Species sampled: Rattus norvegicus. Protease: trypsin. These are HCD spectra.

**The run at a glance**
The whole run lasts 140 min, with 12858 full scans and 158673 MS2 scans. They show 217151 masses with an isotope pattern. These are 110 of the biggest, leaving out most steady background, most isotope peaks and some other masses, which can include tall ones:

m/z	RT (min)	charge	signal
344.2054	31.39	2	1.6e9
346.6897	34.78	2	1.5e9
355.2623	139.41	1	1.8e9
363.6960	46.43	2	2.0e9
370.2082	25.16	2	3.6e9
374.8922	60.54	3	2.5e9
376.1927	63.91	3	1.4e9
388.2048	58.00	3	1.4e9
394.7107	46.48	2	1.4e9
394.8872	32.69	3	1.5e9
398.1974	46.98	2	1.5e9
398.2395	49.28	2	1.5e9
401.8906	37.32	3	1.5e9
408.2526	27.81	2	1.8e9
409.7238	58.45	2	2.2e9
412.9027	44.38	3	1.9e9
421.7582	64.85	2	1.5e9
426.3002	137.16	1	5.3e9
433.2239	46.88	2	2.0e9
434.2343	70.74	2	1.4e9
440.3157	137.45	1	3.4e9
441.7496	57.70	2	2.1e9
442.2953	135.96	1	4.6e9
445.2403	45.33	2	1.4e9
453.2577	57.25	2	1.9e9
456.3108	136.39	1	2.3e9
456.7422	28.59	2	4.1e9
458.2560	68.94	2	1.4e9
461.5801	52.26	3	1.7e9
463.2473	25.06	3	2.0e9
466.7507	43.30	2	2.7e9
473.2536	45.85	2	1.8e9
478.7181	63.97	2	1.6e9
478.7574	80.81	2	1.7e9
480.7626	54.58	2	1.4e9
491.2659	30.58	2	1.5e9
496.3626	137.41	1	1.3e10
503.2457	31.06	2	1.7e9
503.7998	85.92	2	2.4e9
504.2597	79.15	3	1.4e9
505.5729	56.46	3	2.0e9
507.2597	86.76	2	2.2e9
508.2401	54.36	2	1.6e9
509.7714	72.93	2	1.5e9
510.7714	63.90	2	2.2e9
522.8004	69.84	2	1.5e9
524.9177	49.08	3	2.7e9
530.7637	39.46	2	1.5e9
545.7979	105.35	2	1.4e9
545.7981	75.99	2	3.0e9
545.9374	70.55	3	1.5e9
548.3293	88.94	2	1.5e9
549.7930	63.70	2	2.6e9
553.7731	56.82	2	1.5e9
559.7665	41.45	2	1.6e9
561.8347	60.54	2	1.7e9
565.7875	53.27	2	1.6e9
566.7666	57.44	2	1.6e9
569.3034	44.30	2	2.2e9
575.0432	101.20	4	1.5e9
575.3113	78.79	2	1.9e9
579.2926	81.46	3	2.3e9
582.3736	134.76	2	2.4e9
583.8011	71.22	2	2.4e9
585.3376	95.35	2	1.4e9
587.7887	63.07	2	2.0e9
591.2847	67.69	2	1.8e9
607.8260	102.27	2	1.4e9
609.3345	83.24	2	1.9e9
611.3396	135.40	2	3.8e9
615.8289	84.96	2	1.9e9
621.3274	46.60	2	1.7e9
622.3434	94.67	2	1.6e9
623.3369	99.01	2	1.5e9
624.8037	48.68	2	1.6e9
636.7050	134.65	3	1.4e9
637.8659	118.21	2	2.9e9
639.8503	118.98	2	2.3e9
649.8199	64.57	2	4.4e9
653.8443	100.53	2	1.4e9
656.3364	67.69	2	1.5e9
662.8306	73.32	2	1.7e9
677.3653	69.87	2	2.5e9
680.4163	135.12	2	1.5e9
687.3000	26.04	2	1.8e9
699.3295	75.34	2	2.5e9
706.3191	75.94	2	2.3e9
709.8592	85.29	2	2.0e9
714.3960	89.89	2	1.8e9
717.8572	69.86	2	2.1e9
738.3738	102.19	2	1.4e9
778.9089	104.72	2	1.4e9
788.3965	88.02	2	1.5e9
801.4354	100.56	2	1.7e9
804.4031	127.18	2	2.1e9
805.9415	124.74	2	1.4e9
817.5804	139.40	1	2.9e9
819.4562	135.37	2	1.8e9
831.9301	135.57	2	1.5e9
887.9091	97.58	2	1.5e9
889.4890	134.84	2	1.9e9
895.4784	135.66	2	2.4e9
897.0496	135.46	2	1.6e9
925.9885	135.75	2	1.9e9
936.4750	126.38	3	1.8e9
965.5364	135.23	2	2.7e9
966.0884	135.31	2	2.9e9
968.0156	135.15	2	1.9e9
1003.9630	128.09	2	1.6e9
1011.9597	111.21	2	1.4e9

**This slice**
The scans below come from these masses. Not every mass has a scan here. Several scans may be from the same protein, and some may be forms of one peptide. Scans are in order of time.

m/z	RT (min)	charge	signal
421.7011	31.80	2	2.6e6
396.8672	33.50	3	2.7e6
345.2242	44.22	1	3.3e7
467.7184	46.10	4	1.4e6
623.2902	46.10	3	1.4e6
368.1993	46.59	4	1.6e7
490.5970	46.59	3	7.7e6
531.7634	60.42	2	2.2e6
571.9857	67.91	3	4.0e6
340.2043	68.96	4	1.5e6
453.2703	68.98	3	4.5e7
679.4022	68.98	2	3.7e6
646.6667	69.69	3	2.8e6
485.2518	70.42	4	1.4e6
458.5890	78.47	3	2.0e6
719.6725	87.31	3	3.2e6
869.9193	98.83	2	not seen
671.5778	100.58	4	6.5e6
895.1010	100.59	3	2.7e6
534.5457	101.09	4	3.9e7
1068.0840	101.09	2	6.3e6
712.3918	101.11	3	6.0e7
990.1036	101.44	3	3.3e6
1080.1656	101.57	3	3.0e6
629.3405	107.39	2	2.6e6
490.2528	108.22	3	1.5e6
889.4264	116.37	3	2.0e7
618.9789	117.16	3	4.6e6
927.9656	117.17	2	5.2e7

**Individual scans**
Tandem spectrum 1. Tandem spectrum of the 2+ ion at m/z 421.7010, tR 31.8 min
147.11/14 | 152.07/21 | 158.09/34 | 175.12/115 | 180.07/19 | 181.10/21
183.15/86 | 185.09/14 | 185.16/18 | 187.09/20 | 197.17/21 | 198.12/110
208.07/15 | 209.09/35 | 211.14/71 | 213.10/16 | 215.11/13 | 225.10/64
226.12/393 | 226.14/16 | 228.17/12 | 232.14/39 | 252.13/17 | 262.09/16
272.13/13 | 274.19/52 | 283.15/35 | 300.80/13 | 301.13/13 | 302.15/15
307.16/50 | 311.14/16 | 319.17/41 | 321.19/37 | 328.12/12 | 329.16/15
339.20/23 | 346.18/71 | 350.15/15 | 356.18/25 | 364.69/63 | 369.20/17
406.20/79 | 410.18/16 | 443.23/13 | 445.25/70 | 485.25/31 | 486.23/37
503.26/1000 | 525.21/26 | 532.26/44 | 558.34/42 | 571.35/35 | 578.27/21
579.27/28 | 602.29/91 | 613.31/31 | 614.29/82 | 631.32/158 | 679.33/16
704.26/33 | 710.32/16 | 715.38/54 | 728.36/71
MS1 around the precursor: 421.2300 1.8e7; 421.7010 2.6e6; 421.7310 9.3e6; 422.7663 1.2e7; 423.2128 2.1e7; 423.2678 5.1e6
Possible peptides: no reliable match

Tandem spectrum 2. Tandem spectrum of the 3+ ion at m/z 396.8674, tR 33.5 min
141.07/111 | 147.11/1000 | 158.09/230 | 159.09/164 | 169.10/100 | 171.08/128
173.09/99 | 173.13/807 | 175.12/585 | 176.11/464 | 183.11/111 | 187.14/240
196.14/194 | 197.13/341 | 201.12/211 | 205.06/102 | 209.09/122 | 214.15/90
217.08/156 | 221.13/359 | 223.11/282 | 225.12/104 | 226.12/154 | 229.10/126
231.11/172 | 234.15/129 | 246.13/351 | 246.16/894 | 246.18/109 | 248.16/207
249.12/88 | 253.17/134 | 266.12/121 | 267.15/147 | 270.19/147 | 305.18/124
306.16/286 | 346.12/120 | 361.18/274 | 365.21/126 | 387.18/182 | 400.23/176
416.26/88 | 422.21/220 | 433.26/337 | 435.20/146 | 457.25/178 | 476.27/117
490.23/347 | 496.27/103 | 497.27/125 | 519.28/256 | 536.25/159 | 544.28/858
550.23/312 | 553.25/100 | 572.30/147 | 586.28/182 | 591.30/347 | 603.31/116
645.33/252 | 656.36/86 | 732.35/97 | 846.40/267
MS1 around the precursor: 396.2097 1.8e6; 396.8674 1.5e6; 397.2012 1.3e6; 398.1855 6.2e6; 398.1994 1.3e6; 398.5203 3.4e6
Possible peptides: {"VDKNEIEDAR": 0.99}
Protein: NAD-capped RNA hydrolase NUDT12 (Nudt12, A6JR91)
Matched peaks:
| m/z | ion |
|---|---|
| 158.09 | y1-NH3 |
| 175.12 | y1 |
| 246.16 | y2 |
| 361.18 | y3 |
| 490.23 | y4 |
| 536.25 | y9-H2O++ |
| 586.28 | b5 |
| 603.31 | y5 |
| 732.35 | y6 |
| 846.40 | y7 |

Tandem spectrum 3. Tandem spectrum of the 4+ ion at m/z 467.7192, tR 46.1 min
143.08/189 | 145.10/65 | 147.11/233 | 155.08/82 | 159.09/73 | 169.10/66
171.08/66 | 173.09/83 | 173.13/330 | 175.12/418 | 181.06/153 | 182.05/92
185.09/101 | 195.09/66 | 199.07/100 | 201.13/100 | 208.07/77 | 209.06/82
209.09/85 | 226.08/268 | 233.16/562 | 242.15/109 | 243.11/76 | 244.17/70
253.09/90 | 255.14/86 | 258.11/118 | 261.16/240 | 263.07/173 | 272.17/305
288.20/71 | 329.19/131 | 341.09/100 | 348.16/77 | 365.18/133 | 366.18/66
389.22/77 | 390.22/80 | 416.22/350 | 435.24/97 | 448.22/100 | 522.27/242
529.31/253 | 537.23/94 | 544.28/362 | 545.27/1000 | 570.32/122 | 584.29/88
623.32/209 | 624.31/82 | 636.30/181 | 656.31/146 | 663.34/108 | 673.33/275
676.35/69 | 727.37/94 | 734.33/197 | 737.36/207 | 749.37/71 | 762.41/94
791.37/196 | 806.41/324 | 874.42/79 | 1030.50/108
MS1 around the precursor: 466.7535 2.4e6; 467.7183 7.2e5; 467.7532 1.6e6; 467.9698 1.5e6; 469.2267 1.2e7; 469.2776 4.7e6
Possible peptides: {"ENC[+57.0215]PSLHGVHNTSYPR": 0.99}
Protein: NAD-capped RNA hydrolase NUDT12 (Nudt12, A6JR91)
Matched peaks:
| m/z | ion |
|---|---|
| 175.12 | y1 |
| 226.08 | b2-H2O |
| 255.14 | y2-NH3 |
| 272.17 | y2 |
| 348.16 | SYP internal |
| 435.24 | y3 |
| 522.27 | y4 |
| 584.29 | y10++ |
| 623.32 | y5 |
| 737.36 | y6 |
| 874.42 | y7 |
| 1030.50 | y9 |
Probably mixed in: AADM[+15.9949]LSGPR (2+, m/z 467.23): b2 143.08, b3 258.11, y3 329.19, y4 416.22, y5 529.31, y6 676.35, y7 791.37

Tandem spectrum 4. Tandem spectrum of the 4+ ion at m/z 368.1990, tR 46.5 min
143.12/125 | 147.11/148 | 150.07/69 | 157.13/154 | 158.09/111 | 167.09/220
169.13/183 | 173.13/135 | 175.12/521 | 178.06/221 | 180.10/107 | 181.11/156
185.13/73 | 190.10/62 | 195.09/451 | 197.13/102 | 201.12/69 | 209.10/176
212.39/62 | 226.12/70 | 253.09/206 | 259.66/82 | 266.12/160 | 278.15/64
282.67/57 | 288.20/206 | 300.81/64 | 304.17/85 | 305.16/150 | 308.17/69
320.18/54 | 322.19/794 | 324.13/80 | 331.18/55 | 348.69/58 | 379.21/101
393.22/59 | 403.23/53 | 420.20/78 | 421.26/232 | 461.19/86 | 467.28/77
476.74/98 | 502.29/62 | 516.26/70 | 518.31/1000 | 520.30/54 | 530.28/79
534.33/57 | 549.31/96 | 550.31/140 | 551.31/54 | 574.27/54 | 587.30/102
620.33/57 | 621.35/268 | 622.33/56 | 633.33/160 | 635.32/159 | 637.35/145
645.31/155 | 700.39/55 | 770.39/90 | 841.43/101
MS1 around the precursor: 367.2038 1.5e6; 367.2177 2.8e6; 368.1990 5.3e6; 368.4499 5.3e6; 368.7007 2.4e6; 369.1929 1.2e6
Possible peptides: {"IGHALHAHDPVFR": 0.99}
Protein: Phytanoyl-CoA dioxygenase domain-containing protein 1 (Phyhd1, Q5BJP9)
Matched peaks:
| m/z | ion |
|---|---|
| 143.12 | a2 |
| 157.13 | AL-CO internal |
| 158.09 | y1-NH3 |
| 167.09 | GH-CO internal |
| 169.13 | PV-CO internal |
| 175.12 | y1 |
| 181.11 | HA-CO internal |
| 185.13 | AL internal |
| 195.09 | GH internal |
| 197.13 | PV internal |
| 209.10 | HA internal |
| 253.09 | HD internal |
| 259.66 | y4++ |
| 266.12 | GHA internal |
| 304.17 | y2-H2O |
| 305.16 | y2-NH3 |
| 308.17 | b3 |
| 322.19 | y2 |
| 324.13 | AHD internal |
| 379.21 | b4 |
| 393.22 | ALHA internal |
| 421.26 | y3 |
| 461.19 | HAHD internal |
| 476.74 | b9++ |
| 516.26 | b10-H2O++ |
| 518.31 | y4 |
| 633.33 | y5 |
| 700.39 | b7 |
| 770.39 | y6 |
| 841.43 | y7 |

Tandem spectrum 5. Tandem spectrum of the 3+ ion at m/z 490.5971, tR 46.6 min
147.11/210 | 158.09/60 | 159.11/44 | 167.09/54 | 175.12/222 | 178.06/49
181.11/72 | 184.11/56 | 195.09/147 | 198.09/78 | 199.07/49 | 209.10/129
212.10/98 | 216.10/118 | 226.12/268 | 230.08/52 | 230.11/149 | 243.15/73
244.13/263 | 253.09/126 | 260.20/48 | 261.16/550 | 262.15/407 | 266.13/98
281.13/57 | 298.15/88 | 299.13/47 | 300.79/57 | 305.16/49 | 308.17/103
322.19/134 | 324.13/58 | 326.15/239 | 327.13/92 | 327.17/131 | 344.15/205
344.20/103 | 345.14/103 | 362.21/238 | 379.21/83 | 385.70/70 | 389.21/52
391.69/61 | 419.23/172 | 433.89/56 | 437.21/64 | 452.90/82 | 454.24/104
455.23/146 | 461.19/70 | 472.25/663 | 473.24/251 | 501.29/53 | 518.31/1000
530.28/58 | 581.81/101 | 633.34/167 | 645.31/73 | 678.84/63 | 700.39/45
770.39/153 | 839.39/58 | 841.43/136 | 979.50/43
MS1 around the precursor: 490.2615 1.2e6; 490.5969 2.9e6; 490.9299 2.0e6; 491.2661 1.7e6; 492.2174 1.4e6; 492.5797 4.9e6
Same neutral mass as scan 4, at another charge and at about the same time. Recurring here: that scan's b4, b7, y1, y2, y4, y5, y6 and y7.
Possible peptides: {"IGHALHAHDPVFR": 0.99}
Protein: Phytanoyl-CoA dioxygenase domain-containing protein 1 (Phyhd1, Q5BJP9)
Matched peaks:
| m/z | ion |
|---|---|
| 158.09 | y1-NH3 |
| 175.12 | y1 |
| 266.13 | GHA internal |
| 305.16 | y2-NH3 |
| 308.17 | b3 |
| 322.19 | y2 |
| 324.13 | AHD internal |
| 344.20 | PVF internal |
| 379.21 | b4 |
| 385.70 | y6++ |
| 419.23 | b8++ |
| 433.89 | y11+++ |
| 452.90 | y12+++ |
| 461.19 | HAHD internal |
| 501.29 | y4-NH3 |
| 518.31 | y4 |
| 581.81 | y10++ |
| 633.34 | y5 |
| 678.84 | y12++ |
| 700.39 | b7 |
| 770.39 | y6 |
| 841.43 | y7 |

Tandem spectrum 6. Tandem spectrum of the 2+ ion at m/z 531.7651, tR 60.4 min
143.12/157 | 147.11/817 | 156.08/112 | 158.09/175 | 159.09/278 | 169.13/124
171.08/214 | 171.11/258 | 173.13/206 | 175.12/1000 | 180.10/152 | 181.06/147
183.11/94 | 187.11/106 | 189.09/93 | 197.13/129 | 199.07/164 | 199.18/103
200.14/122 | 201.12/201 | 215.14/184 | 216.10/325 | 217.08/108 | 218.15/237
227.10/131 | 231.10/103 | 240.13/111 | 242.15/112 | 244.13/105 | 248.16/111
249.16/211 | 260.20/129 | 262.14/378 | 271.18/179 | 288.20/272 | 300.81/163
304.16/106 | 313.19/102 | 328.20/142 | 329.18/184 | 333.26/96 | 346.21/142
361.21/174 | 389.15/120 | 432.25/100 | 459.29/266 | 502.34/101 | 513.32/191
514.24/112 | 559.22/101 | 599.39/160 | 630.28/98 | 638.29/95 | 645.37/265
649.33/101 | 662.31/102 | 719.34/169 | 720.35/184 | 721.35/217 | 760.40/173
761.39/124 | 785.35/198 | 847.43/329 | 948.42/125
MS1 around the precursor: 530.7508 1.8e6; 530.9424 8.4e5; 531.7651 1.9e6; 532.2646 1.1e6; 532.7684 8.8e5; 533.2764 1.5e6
Possible peptides: {"TNSDWLQAK": 0.99}
Protein: NAD-capped RNA hydrolase NUDT12 (Nudt12, A6JR91)
Matched peaks:
| m/z | ion |
|---|---|
| 147.11 | y1 |
| 159.09 | imm(W) |
| 199.07 | b2-NH3 |
| 200.14 | y2-H2O |
| 201.12 | y2-NH3 |
| 216.10 | b2 |
| 218.15 | y2 |
| 313.19 | LQA internal |
| 328.20 | y3-H2O |
| 329.18 | y3-NH3 |
| 346.21 | y3 |
| 389.15 | SDW internal |
| 459.29 | y4 |
| 645.37 | y5 |
| 760.40 | y6 |
| 847.43 | y7 |

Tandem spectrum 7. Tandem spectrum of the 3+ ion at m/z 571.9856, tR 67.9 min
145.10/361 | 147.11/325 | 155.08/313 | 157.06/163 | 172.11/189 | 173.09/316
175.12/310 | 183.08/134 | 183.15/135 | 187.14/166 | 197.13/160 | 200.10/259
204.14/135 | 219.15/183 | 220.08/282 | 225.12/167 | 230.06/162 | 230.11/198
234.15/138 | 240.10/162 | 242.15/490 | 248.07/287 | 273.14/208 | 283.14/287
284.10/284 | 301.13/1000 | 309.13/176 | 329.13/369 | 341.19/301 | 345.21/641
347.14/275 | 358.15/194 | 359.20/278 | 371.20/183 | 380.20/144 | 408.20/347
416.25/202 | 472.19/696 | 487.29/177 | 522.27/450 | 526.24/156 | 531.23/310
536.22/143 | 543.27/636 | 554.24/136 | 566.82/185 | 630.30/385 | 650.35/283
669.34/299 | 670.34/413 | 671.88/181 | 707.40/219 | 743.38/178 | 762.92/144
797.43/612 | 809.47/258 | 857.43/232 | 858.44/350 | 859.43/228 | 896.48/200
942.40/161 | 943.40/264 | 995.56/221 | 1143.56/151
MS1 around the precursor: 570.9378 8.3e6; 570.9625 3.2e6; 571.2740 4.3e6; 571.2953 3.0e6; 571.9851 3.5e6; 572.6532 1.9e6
Possible peptides: {"ATQAPLHSVVQQLHGK": 0.99}
Protein: Ribosomal protein S6 kinase alpha-1 (Rps6ka1, Q63531)
Matched peaks:
| m/z | ion |
|---|---|
| 145.10 | a2 |
| 147.11 | y1 |
| 155.08 | b2-H2O |
| 173.09 | b2 |
| 204.14 | y2 |
| 283.14 | b3-H2O |
| 341.19 | y3 |
| 566.82 | b11++ |
| 671.88 | y12++ |
| 707.40 | y13++ |
| 762.92 | y14-NH3++ |
| 809.47 | y7 |
| 995.56 | y9 |
Probably mixed in: LQAQQDAVNIVC[+57.0215]HSK (3+, m/z 570.96): y2 234.15, b2 242.15, y3 371.20, y4 531.23, y5 630.30, y6 743.38, y7 857.43

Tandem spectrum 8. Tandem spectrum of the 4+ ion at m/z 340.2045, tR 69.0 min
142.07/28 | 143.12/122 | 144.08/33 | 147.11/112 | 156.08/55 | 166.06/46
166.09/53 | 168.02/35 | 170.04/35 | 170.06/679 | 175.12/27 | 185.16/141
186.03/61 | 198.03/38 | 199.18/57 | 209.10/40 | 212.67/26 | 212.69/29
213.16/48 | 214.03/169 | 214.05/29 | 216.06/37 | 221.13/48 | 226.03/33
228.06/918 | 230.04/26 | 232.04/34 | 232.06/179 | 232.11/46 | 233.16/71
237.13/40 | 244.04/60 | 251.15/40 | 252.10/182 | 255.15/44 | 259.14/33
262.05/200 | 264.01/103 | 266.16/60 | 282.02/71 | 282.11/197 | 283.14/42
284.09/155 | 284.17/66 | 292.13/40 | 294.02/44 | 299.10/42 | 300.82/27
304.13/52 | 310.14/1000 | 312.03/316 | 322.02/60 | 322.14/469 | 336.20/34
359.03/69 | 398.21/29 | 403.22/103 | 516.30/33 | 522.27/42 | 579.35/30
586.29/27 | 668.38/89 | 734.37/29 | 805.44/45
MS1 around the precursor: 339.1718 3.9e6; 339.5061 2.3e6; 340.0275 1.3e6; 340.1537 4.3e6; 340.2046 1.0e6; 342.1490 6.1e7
Possible peptides: {"GGLVLIHGEVVHK": 0.90}
Protein: Phytanoyl-CoA dioxygenase domain-containing protein 1 (Phyhd1, Q5BJP9)
Matched peaks:
| m/z | ion |
|---|---|
| 147.11 | y1 |
| 266.16 | y2-H2O |
| 284.17 | y2 |
| 403.22 | y7++ |
| 516.30 | y9++ |
| 668.38 | y6 |
| 805.44 | y7 |

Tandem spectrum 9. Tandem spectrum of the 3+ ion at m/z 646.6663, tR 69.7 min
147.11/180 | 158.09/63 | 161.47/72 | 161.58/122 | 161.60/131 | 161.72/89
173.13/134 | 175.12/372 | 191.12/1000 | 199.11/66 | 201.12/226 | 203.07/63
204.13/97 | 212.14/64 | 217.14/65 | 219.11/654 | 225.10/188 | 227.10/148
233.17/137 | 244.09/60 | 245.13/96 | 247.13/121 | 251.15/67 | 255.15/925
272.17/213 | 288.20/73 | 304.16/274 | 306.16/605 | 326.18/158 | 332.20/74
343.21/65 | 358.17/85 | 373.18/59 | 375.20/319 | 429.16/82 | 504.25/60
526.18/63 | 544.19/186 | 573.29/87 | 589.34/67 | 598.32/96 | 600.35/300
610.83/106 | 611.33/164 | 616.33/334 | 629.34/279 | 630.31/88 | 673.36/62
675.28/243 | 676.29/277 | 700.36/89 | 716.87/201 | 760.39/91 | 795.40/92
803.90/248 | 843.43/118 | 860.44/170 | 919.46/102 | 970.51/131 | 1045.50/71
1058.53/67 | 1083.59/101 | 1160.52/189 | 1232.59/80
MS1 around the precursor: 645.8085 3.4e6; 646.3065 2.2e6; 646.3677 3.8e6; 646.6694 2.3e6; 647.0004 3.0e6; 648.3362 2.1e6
Possible peptides: {"AFLSSPDHLNRPIN[+0.9840]GNGK": 0.95}
Protein: Glutathione S-transferase P (Gstp1, P04906)
Matched peaks:
| m/z | ion |
|---|---|
| 147.11 | y1 |
| 191.12 | a2 |
| 204.13 | y2 |
| 219.11 | b2 |
| 332.20 | b3 |
| 358.17 | y4-NH3 |
| 375.20 | y4 |
| 610.83 | y11++ |
| 700.36 | y7 |
| 716.87 | y13++ |
| 760.39 | y14++ |
| 803.90 | y15++ |
| 860.44 | y16++ |
| 970.51 | y9 |
| 1083.59 | y10 |

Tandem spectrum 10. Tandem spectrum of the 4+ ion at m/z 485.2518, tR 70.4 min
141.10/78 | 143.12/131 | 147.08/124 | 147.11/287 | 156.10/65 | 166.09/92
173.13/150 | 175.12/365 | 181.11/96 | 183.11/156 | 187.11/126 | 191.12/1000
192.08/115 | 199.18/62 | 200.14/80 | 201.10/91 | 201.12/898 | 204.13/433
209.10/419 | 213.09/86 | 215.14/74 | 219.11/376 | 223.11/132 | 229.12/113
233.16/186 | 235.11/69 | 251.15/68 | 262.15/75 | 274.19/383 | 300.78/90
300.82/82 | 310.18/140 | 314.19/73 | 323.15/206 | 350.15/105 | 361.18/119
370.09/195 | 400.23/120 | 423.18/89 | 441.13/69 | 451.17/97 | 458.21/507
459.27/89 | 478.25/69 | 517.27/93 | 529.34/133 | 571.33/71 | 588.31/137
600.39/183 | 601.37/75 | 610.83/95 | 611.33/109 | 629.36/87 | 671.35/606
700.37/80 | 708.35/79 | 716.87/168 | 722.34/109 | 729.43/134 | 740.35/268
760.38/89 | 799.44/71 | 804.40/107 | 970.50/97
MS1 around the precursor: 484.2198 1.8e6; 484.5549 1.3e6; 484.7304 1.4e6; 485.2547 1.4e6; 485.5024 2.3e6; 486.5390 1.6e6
The same neutral mass as scan 9, in a different charge state. A modification may sit on another residue here, which would move the fragments between the two sites. The peaks in common include that scan's b2, y1, y2, y7, y9, y11++, y13++ and y14++.
Possible peptides: {"AFLSSPDHLNRPINGN[+0.9840]GK": 0.65, "AFLSSPDHLNRPIN[+0.9840]GNGK": 0.20}
Protein: Glutathione S-transferase P (Gstp1, P04906)
Matched peaks, taking the likeliest candidate:
| m/z | ion |
|---|---|
| 147.11 | y1 |
| 187.11 | y2-NH3 |
| 191.12 | a2 |
| 201.10 | b2-H2O |
| 204.13 | y2 |
| 219.11 | b2 |
| 314.19 | b3-H2O |
| 350.15 | PDH internal |
| 478.25 | y13+++ |
| 610.83 | y11++ |
| 611.33 | y11++ isotope |
| 700.37 | y7 |
| 708.35 | y13-NH3++ |
| 716.87 | y13++ |
| 760.38 | y14++ |
| 970.50 | y9 |

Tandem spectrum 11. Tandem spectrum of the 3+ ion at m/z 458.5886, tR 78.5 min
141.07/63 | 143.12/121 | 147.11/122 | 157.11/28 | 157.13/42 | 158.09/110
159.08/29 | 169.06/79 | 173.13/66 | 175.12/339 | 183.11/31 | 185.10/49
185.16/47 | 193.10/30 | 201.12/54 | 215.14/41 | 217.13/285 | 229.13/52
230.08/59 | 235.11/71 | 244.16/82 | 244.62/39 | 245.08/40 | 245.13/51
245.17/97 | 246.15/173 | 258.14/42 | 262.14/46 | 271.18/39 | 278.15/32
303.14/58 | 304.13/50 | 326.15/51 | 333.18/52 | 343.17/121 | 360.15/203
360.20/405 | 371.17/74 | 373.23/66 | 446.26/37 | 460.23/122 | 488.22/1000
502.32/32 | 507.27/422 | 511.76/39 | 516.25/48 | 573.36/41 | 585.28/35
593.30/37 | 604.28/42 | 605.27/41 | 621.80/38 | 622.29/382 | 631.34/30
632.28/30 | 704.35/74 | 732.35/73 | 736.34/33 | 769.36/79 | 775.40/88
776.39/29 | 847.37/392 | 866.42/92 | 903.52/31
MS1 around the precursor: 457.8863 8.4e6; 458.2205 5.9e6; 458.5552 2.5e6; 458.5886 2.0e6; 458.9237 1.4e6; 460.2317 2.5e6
Possible peptides: {"LDELKESILADK": 0.90}
Protein: 26S proteasome non-ATPase regulatory subunit 10 (Psmd10, A0A8I5ZXW8)
Matched peaks:
| m/z | ion |
|---|---|
| 147.11 | y1 |
| 201.12 | a2 |
| 262.14 | y2 |
| 333.18 | y3 |
| 446.26 | y4 |
| 903.52 | y8 |
Probably mixed in: EGYRPFDFNAR (3+, m/z 457.89): y1 175.12, y3 360.20, y4 507.27, y5 622.29, y6 769.36, y7 866.42

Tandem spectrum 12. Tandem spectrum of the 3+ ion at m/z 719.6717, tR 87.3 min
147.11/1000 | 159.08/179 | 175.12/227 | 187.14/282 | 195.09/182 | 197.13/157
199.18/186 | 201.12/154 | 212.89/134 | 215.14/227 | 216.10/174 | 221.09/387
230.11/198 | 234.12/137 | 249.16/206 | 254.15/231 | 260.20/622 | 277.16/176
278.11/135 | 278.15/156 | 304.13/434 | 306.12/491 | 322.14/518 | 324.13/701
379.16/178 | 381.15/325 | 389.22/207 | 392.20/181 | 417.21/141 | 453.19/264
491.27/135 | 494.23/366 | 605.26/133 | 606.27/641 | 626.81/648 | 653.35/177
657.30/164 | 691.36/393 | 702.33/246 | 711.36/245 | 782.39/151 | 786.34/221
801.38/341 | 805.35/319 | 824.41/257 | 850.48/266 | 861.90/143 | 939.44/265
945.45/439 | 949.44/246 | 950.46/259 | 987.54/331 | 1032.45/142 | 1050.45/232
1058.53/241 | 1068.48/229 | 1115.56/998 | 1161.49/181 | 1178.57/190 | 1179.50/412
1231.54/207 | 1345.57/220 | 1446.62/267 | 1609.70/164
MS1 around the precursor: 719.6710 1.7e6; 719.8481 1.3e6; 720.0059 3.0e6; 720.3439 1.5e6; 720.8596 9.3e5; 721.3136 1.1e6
Possible peptides: {"YGTLIYTNYEN[+0.9840]GKDDYVK": 0.99}
Protein: Glutathione S-transferase P (Gstp1, P04906)
Matched peaks:
| m/z | ion |
|---|---|
| 147.11 | y1 |
| 221.09 | b2 |
| 304.13 | b3-H2O |
| 322.14 | b3 |
| 379.16 | YTN internal |
| 417.21 | b4-H2O |
| 711.36 | b6 |
| 805.35 | y13++ |
| 824.41 | y7 |
| 861.90 | y14++ |
| 939.44 | y8 |
| 1050.45 | y9-H2O |
| 1068.48 | y9 |
| 1231.54 | y10 |
| 1345.57 | y11 |
| 1446.62 | y12 |
| 1609.70 | y13 |

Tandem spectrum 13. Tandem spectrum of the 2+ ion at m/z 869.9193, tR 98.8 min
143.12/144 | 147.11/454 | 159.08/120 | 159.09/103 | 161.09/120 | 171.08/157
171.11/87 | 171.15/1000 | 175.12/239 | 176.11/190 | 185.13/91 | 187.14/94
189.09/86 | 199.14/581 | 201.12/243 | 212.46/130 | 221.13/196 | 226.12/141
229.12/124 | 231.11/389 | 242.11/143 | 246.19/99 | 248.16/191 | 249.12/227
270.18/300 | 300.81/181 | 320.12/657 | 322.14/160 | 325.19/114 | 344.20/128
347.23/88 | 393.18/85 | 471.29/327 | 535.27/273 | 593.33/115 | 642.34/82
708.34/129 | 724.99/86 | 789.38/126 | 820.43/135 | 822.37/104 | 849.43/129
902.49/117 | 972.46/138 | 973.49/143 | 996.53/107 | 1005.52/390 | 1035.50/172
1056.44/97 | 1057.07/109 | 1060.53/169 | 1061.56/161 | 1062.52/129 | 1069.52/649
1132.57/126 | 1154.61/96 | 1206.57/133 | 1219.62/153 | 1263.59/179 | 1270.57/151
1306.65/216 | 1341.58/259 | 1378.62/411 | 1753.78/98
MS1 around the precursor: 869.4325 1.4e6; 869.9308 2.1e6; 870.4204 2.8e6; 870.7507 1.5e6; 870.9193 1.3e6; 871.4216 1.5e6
Possible peptides: {"FTLNGGNWNTVSETAK": 0.90}
Protein: a variant or close relative of Ribosomal protein S6 kinase alpha-1 (Rps6ka1, Q63531)
Matched peaks:
| m/z | ion |
|---|---|
| 147.11 | y1 |
| 159.09 | imm(W) |
| 201.12 | y2-NH3 |
| 221.13 | a2 |
| 231.11 | b2-H2O |
| 249.12 | b2 |
| 344.20 | b3-H2O |
| 535.27 | y5 |
| 849.43 | y8 |
| 1035.50 | y9 |
| 1206.57 | y11 |
| 1263.59 | y12 |

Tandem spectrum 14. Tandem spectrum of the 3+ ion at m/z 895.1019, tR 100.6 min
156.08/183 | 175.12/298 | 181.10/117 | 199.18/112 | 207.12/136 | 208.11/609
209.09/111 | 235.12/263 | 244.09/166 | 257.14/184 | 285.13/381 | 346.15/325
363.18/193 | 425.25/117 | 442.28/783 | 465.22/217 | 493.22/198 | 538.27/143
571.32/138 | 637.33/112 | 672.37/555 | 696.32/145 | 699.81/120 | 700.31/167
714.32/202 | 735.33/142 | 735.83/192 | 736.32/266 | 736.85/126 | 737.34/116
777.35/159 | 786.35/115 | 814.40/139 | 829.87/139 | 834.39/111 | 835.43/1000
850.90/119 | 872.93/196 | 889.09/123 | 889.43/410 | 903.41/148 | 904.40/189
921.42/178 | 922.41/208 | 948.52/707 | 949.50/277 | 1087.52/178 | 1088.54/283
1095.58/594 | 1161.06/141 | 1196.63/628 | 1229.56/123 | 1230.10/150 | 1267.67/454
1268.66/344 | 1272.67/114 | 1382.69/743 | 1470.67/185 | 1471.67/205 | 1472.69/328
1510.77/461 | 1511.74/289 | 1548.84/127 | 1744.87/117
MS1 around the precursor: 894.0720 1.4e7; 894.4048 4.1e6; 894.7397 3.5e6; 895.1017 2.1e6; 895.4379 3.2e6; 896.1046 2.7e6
Possible peptides: {"QPHFGGEVSPHQDATFLYTEPLGR": 0.99}
Protein: Phytanoyl-CoA dioxygenase domain-containing protein 1 (Phyhd1, Q5BJP9)
Matched peaks:
| m/z | ion |
|---|---|
| 175.12 | y1 |
| 207.12 | PH-CO internal |
| 208.11 | b2-H2O |
| 209.09 | b2-NH3 |
| 235.12 | PH internal |
| 244.09 | QD internal |
| 257.14 | HF-CO internal |
| 285.13 | HF internal |
| 346.15 | b3-NH3 |
| 363.18 | b3 |
| 425.25 | y4-NH3 |
| 442.28 | y4 |
| 493.22 | b4-NH3 |
| 571.32 | y5 |
| 672.37 | y6 |
| 699.81 | b13-H2O++ |
| 700.31 | b13-NH3++ |
| 735.33 | b7-H2O |
| 735.83 | b14-NH3++ |
| 786.35 | b15-NH3++ |
| 834.39 | b8-H2O |
| 835.43 | y7 |
| 872.93 | y15++ |
| 889.09 | parent-H2O+++ |
| 889.43 | parent-NH3+++ |
| 921.42 | b9-H2O |
| 922.41 | b9-NH3 |
| 948.52 | y8 |
| 1087.52 | y20++ |
| 1095.58 | y9 |
| 1161.06 | y21++ |
| 1196.63 | y10 |
| 1267.67 | y11 |
| 1382.69 | y12 |
| 1510.77 | y13 |
| 1744.87 | y15 |

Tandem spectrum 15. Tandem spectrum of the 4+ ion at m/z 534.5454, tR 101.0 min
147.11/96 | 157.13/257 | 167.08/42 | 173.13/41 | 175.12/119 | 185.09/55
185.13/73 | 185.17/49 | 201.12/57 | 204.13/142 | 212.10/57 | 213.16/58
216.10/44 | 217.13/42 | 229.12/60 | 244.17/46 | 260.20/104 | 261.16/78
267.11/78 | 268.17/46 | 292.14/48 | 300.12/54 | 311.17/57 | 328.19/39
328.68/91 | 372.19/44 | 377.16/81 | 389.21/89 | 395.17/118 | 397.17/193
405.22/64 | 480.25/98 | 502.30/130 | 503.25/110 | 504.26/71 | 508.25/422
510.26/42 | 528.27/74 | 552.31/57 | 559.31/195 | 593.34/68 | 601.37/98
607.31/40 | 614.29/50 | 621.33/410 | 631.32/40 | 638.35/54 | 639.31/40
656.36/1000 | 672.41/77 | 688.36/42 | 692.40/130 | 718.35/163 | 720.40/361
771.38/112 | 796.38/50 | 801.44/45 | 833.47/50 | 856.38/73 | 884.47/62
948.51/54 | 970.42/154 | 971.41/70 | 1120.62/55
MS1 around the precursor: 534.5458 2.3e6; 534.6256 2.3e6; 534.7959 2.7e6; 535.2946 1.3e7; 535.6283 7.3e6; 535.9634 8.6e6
Possible peptides: {"ALPGHLKPFETLLSQNQGGK": 0.90}
Protein: Glutathione S-transferase P (Gstp1, P04906)
Matched peaks:
| m/z | ion |
|---|---|
| 147.11 | y1 |
| 157.13 | a2 |
| 185.13 | b2 |
| 204.13 | y2 |
| 261.16 | y3 |
| 372.19 | y4-NH3 |
| 389.21 | y4 |
| 503.25 | y5 |
| 614.29 | y6-NH3 |
| 631.32 | y6 |
| 718.35 | y7 |
Probably mixed in: HEQILVLDPPSDLK (3+, m/z 535.29): y2 260.20, b2 267.11, b3 395.17, b4 508.25, y5 559.31, b5 621.33, y6 656.36, b6 720.40, y8 884.47, b8 948.51

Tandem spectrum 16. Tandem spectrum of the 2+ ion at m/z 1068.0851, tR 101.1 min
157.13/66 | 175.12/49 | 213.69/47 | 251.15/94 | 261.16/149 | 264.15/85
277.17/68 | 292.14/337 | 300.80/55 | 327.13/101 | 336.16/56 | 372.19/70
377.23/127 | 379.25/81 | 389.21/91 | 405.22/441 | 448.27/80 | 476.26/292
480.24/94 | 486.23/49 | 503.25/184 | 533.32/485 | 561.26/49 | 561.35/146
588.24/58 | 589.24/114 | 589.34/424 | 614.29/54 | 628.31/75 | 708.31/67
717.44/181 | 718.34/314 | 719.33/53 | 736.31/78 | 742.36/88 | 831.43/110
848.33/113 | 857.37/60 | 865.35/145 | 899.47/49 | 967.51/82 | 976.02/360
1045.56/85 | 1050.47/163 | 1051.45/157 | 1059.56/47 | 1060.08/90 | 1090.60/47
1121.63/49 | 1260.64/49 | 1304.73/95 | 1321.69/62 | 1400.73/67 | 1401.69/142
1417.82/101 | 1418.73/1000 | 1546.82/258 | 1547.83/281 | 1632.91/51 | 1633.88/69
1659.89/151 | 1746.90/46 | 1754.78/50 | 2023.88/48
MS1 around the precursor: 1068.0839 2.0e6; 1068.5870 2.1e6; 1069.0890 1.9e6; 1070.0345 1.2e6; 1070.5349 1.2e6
The same neutral mass as scan 15, in a different charge state and at about the same time. Recurring here: scan 15's y3, y4, y5 and y7.
Possible peptides: {"ALPGHLKPFETLLSQNQGGK": 0.99}
Protein: Glutathione S-transferase P (Gstp1, P04906)
Matched peaks:
| m/z | ion |
|---|---|
| 157.13 | a2 |
| 251.15 | HL internal |
| 261.16 | y3 |
| 292.14 | PGH internal |
| 372.19 | y4-NH3 |
| 379.25 | HLK internal |
| 389.21 | y4 |
| 405.22 | LPGH internal |
| 448.27 | a5 |
| 476.26 | b5 |
| 486.23 | y5-NH3 |
| 503.25 | y5 |
| 533.32 | PGHLK internal |
| 561.35 | a6 |
| 589.34 | b6 |
| 614.29 | y6-NH3 |
| 717.44 | b7 |
| 718.34 | y7 |
| 831.43 | y8 |
| 967.51 | y18-NH3++ |
| 976.02 | y18++ |
| 1045.56 | y10 |
| 1059.56 | parent-NH3++ |
| 1090.60 | b10 |
| 1304.73 | b12 |
| 1401.69 | y13-NH3 |
| 1417.82 | b13 |
| 1418.73 | y13 |
| 1546.82 | y14 |
| 1547.83 | y14 isotope |
| 1632.91 | b15 |
| 1659.89 | y15 |

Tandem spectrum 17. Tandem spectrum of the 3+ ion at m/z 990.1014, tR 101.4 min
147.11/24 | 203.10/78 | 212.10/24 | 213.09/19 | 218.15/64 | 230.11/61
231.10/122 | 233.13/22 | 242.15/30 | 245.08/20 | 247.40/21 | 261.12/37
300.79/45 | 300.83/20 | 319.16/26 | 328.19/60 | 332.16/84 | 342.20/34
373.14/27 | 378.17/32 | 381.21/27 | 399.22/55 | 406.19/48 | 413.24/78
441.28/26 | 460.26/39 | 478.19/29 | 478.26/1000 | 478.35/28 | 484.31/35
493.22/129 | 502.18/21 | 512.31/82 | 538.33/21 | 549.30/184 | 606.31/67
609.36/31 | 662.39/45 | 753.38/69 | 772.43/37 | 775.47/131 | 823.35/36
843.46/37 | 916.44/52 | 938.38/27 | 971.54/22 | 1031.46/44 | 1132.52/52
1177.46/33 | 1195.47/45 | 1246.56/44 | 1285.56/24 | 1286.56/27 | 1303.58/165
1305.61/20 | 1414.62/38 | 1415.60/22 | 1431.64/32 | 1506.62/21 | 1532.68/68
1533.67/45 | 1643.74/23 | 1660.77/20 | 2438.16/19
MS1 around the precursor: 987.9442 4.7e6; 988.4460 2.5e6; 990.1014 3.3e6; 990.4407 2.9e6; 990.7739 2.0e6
Possible peptides: {"TEFSTQEDEQLQTQGNTDYFLSSGDK": 0.99}
Protein: Phytanoyl-CoA dioxygenase domain-containing protein 1 (Phyhd1, Q5BJP9)
Matched peaks:
| m/z | ion |
|---|---|
| 147.11 | y1 |
| 203.10 | a2 |
| 213.09 | b2-H2O |
| 231.10 | b2 |
| 319.16 | y3 |
| 373.14 | QED internal |
| 378.17 | b3 |
| 406.19 | y4 |
| 493.22 | y5 |
| 502.18 | QEDE internal |
| 606.31 | y6 |
| 753.38 | y7 |
| 823.35 | b7 |
| 916.44 | y8 |
| 938.38 | b8 |
| 1031.46 | y9 |
| 1132.52 | y10 |
| 1177.46 | b10-H2O |
| 1195.47 | b10 |
| 1246.56 | y11 |
| 1285.56 | y12-H2O |
| 1286.56 | y12-NH3 |
| 1303.58 | y12 |
| 1414.62 | y13-NH3 |
| 1431.64 | y13 |
| 1532.68 | y14 |

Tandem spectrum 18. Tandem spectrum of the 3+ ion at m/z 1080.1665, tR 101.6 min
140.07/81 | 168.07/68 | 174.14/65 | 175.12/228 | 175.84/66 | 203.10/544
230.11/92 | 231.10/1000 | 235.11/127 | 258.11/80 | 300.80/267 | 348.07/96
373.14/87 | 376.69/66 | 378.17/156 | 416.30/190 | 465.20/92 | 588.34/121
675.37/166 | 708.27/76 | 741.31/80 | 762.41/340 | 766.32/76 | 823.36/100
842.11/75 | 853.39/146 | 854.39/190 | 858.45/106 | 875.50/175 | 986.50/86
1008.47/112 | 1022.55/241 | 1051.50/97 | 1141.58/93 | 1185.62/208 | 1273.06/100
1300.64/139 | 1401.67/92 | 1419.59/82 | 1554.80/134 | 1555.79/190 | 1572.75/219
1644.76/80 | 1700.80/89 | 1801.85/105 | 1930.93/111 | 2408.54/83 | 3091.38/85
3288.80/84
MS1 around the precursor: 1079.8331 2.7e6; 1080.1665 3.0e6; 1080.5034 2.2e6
Possible peptides: {"TEFSTQEDEQLQTQGNTDYFLSSGDKIR via the M+1 peak": 0.95}
Protein: Phytanoyl-CoA dioxygenase domain-containing protein 1 (Phyhd1, Q5BJP9)
Matched peaks:
| m/z | ion |
|---|---|
| 175.12 | y1 |
| 203.10 | a2 |
| 230.11 | TQ internal |
| 231.10 | b2 |
| 235.11 | FS internal |
| 258.11 | QE internal |
| 373.14 | QED internal |
| 378.17 | b3 |
| 416.30 | y3 |
| 465.20 | b4 |
| 588.34 | y5 |
| 675.37 | y6 |
| 762.41 | y7 |
| 823.36 | b7 |
| 875.50 | y8 |
| 1022.55 | y9 |
| 1141.58 | y20-H2O++ |
| 1185.62 | y10 |
| 1300.64 | y11 |
| 1419.59 | b12-NH3 |
| 1572.75 | y14 |
| 1700.80 | y15 |
| 1801.85 | y16 |

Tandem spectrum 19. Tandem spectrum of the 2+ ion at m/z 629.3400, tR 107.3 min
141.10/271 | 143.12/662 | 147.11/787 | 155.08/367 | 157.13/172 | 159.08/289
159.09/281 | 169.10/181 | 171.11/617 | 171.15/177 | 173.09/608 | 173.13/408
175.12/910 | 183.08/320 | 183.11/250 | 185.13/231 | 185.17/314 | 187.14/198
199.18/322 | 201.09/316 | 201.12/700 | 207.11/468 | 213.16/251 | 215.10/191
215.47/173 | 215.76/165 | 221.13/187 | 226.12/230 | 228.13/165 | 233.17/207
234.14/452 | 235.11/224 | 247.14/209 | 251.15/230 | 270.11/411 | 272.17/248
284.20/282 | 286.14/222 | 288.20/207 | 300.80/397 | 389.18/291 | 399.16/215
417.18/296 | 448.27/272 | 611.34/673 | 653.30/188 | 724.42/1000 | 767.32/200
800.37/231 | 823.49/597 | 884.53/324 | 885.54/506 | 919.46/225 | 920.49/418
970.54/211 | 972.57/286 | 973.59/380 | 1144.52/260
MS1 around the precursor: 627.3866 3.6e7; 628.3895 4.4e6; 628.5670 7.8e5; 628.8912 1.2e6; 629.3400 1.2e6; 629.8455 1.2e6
Possible peptides: {"EASFVLYTISK": 0.99}
Protein: Ribosomal protein S6 kinase alpha-1 (Rps6ka1, Q63531)
Matched peaks:
| m/z | ion |
|---|---|
| 147.11 | y1 |
| 173.09 | a2 |
| 183.08 | b2-H2O |
| 201.09 | b2 |
| 234.14 | y2 |
| 270.11 | b3-H2O |
| 417.18 | b4-H2O |
| 448.27 | y4 |
| 611.34 | y5 |
| 724.42 | y6 |
| 823.49 | y7 |

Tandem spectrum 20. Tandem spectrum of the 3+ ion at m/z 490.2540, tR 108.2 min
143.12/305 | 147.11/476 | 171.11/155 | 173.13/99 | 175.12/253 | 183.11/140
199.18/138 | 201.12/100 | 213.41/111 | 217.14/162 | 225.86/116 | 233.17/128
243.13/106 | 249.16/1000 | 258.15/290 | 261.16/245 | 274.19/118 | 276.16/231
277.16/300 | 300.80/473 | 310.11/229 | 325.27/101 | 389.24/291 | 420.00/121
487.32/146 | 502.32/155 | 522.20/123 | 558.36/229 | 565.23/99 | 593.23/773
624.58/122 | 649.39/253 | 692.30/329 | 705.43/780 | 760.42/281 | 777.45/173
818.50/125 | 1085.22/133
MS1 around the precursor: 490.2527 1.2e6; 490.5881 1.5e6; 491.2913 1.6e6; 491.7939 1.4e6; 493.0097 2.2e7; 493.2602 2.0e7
Possible peptides: {"N[+0.9840]GHPDAVQFLLEK": 0.95}
Protein: NAD-capped RNA hydrolase NUDT12 (Nudt12, A6JR91)
Matched peaks:
| m/z | ion |
|---|---|
| 147.11 | y1 |
| 258.15 | y2-H2O |
| 276.16 | y2 |
| 310.11 | b3 |
| 389.24 | y3 |
| 502.32 | y4 |
| 522.20 | b5 |
| 593.23 | b6 |
| 649.39 | y5 |
| 692.30 | b7 |
| 760.42 | y6-NH3 |
| 777.45 | y6 |

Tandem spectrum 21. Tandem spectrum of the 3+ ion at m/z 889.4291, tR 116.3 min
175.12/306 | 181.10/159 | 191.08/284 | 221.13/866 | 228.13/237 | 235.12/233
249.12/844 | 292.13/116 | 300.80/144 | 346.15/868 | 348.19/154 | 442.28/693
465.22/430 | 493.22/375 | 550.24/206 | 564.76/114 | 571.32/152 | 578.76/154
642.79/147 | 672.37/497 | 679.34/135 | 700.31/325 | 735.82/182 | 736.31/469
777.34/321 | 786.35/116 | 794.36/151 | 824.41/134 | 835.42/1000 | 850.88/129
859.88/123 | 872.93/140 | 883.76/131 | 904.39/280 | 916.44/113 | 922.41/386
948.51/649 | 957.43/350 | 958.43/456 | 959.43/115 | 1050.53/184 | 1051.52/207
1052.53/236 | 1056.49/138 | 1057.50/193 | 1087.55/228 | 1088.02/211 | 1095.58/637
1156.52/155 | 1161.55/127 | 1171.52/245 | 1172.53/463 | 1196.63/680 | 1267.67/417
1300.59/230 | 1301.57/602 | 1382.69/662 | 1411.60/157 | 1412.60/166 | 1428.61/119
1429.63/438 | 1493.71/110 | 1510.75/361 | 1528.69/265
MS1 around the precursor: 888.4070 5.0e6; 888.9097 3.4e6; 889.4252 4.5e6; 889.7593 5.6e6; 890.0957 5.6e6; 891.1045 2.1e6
Against scan 14, this peptide measures about 17.02 Da lighter. The peaks in common include that scan's y7, y8, y9, y10, y11, y12, y13 and y15++. Moved by the same mass: that scan's b3 to 346.15.
Possible peptides: {"[-17.0265]-QPHFGGEVSPHQDATFLYTEPLGR": 0.99}
Protein: Phytanoyl-CoA dioxygenase domain-containing protein 1 (Phyhd1, Q5BJP9)
Matched peaks:
| m/z | ion |
|---|---|
| 175.12 | y1 |
| 181.10 | a2 |
| 191.08 | b2-H2O |
| 235.12 | PH internal |
| 346.15 | b3 |
| 442.28 | y4 |
| 465.22 | a4 |
| 493.22 | b4 |
| 550.24 | b5 |
| 571.32 | y5 |
| 578.76 | b11++ |
| 642.79 | b12++ |
| 672.37 | y6 |
| 700.31 | b13++ |
| 735.82 | b14++ |
| 736.31 | b7 |
| 777.34 | b15-H2O++ |
| 786.35 | b15++ |
| 824.41 | y14++ |
| 835.42 | y7 |
| 850.88 | b16-H2O++ |
| 859.88 | b16++ |
| 872.93 | y15++ |
| 883.76 | parent-NH3+++ |
| 904.39 | b9-H2O |
| 916.44 | y16++ |
| 922.41 | b9 |
| 948.51 | y8 |
| 1095.58 | y9 |
| 1156.52 | b11 |
| 1196.63 | y10 |
| 1267.67 | y11 |
| 1382.69 | y12 |
| 1493.71 | y13-NH3 |
| 1510.75 | y13 |
Probably mixed in: TFVQEDVYDEFVER (2+, m/z 888.40): b2 249.12, b3 348.19, y5 679.34, y6 794.36, y7 957.43, y8 1056.49, y9 1171.52

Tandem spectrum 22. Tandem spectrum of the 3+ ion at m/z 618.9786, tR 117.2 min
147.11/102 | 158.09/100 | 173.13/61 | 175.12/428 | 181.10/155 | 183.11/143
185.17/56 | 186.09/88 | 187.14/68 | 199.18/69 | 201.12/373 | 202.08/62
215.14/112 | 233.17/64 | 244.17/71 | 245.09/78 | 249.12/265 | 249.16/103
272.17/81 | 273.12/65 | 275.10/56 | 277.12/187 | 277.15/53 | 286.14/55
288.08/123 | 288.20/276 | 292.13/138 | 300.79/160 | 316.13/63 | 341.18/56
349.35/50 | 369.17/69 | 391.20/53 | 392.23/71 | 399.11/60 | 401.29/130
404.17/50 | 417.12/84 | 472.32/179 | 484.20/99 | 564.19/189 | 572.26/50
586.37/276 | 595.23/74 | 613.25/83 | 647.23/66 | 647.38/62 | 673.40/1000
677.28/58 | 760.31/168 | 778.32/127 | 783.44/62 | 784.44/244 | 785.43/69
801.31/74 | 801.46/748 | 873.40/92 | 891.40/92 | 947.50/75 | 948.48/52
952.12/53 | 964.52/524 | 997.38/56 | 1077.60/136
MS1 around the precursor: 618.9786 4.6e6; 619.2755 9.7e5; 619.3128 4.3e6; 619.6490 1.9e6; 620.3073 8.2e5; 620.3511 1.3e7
Possible peptides: {"FEDGDLTLYQSNAILR": 0.99}
Protein: Glutathione S-transferase P (Gstp1, P04906)
Matched peaks:
| m/z | ion |
|---|---|
| 158.09 | y1-NH3 |
| 175.12 | y1 |
| 187.14 | LT-CO internal |
| 202.08 | SN internal |
| 215.14 | LT internal |
| 249.12 | a2 |
| 273.12 | SNA internal |
| 277.12 | b2 |
| 286.14 | GDL internal |
| 288.08 | DGD internal |
| 288.20 | y2 |
| 292.13 | YQ internal |
| 392.23 | y7-H2O++ |
| 401.29 | y3 |
| 417.12 | EDGD internal |
| 472.32 | y4 |
| 564.19 | b5 |
| 586.37 | y5 |
| 673.40 | y6 |
| 677.28 | b6 |
| 760.31 | b7-H2O |
| 778.32 | b7 |
| 783.44 | y7-H2O |
| 784.44 | y7-NH3 |
| 801.46 | y7 |
| 873.40 | b8-H2O |
| 891.40 | b8 |
| 947.50 | y8-NH3 |
| 964.52 | y8 |
| 1077.60 | y9 |

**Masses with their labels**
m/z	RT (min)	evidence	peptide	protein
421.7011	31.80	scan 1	unknown	-
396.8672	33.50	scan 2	VDKNEIEDAR	Nudt12
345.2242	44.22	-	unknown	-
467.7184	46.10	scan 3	ENC[+57.0215]PSLHGVHNTSYPR	Nudt12
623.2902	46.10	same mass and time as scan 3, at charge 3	ENC[+57.0215]PSLHGVHNTSYPR	Nudt12
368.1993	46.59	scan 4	IGHALHAHDPVFR	Phyhd1
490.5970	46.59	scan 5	IGHALHAHDPVFR	Phyhd1
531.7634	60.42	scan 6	TNSDWLQAK	Nudt12
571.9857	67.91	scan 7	ATQAPLHSVVQQLHGK	Rps6ka1
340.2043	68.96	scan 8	GGLVLIHGEVVHK	Phyhd1
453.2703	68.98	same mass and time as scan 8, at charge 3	GGLVLIHGEVVHK	Phyhd1
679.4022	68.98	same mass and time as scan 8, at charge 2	GGLVLIHGEVVHK	Phyhd1
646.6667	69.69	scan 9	AFLSSPDHLNRPIN[+0.9840]GNGK	Gstp1
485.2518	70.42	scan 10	AFLSSPDHLNRPINGN[+0.9840]GK (site uncertain)	Gstp1
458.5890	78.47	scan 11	LDELKESILADK	Psmd10
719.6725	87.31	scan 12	YGTLIYTNYEN[+0.9840]GKDDYVK	Gstp1
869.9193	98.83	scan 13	FTLNGGNWNTVSETAK	a variant or close relative of Rps6ka1
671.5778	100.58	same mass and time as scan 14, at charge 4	QPHFGGEVSPHQDATFLYTEPLGR	Phyhd1
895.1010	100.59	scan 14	QPHFGGEVSPHQDATFLYTEPLGR	Phyhd1
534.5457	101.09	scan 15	ALPGHLKPFETLLSQNQGGK	Gstp1
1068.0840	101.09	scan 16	ALPGHLKPFETLLSQNQGGK	Gstp1
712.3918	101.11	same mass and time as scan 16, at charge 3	ALPGHLKPFETLLSQNQGGK	Gstp1
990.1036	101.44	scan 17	TEFSTQEDEQLQTQGNTDYFLSSGDK	Phyhd1
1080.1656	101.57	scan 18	TEFSTQEDEQLQTQGNTDYFLSSGDKIR via the M+1 peak	Phyhd1
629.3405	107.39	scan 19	EASFVLYTISK	Rps6ka1
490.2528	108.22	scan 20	N[+0.9840]GHPDAVQFLLEK	Nudt12
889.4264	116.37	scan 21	[-17.0265]-QPHFGGEVSPHQDATFLYTEPLGR	Phyhd1
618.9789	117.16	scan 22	FEDGDLTLYQSNAILR	Gstp1
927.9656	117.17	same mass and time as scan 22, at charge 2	FEDGDLTLYQSNAILR	Gstp1

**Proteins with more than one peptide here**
- Scans 2, 3, 6 and 20: 4 peptides of NAD-capped RNA hydrolase NUDT12 (Nudt12, A6JR91). These scans cover residues 56-68, 134-142, 305-320 and 411-420 of its 462 residues.
- Scans 4, 5, 8, 14, 17, 18 and 21: 5 peptides of Phytanoyl-CoA dioxygenase domain-containing protein 1 (Phyhd1, Q5BJP9). These scans cover residues 51-78, 103-115, 146-169 and 235-247 of its 291 residues.
- Scans 7, 13 and 19: 3 peptides of Ribosomal protein S6 kinase alpha-1 (Rps6ka1, Q63531) or of its close relatives.
- Scans 9, 10, 12, 15, 16 and 22: 4 peptides of Glutathione S-transferase P (Gstp1, P04906). These scans cover residues 56-71, 104-141 and 192-209 of its 210 residues.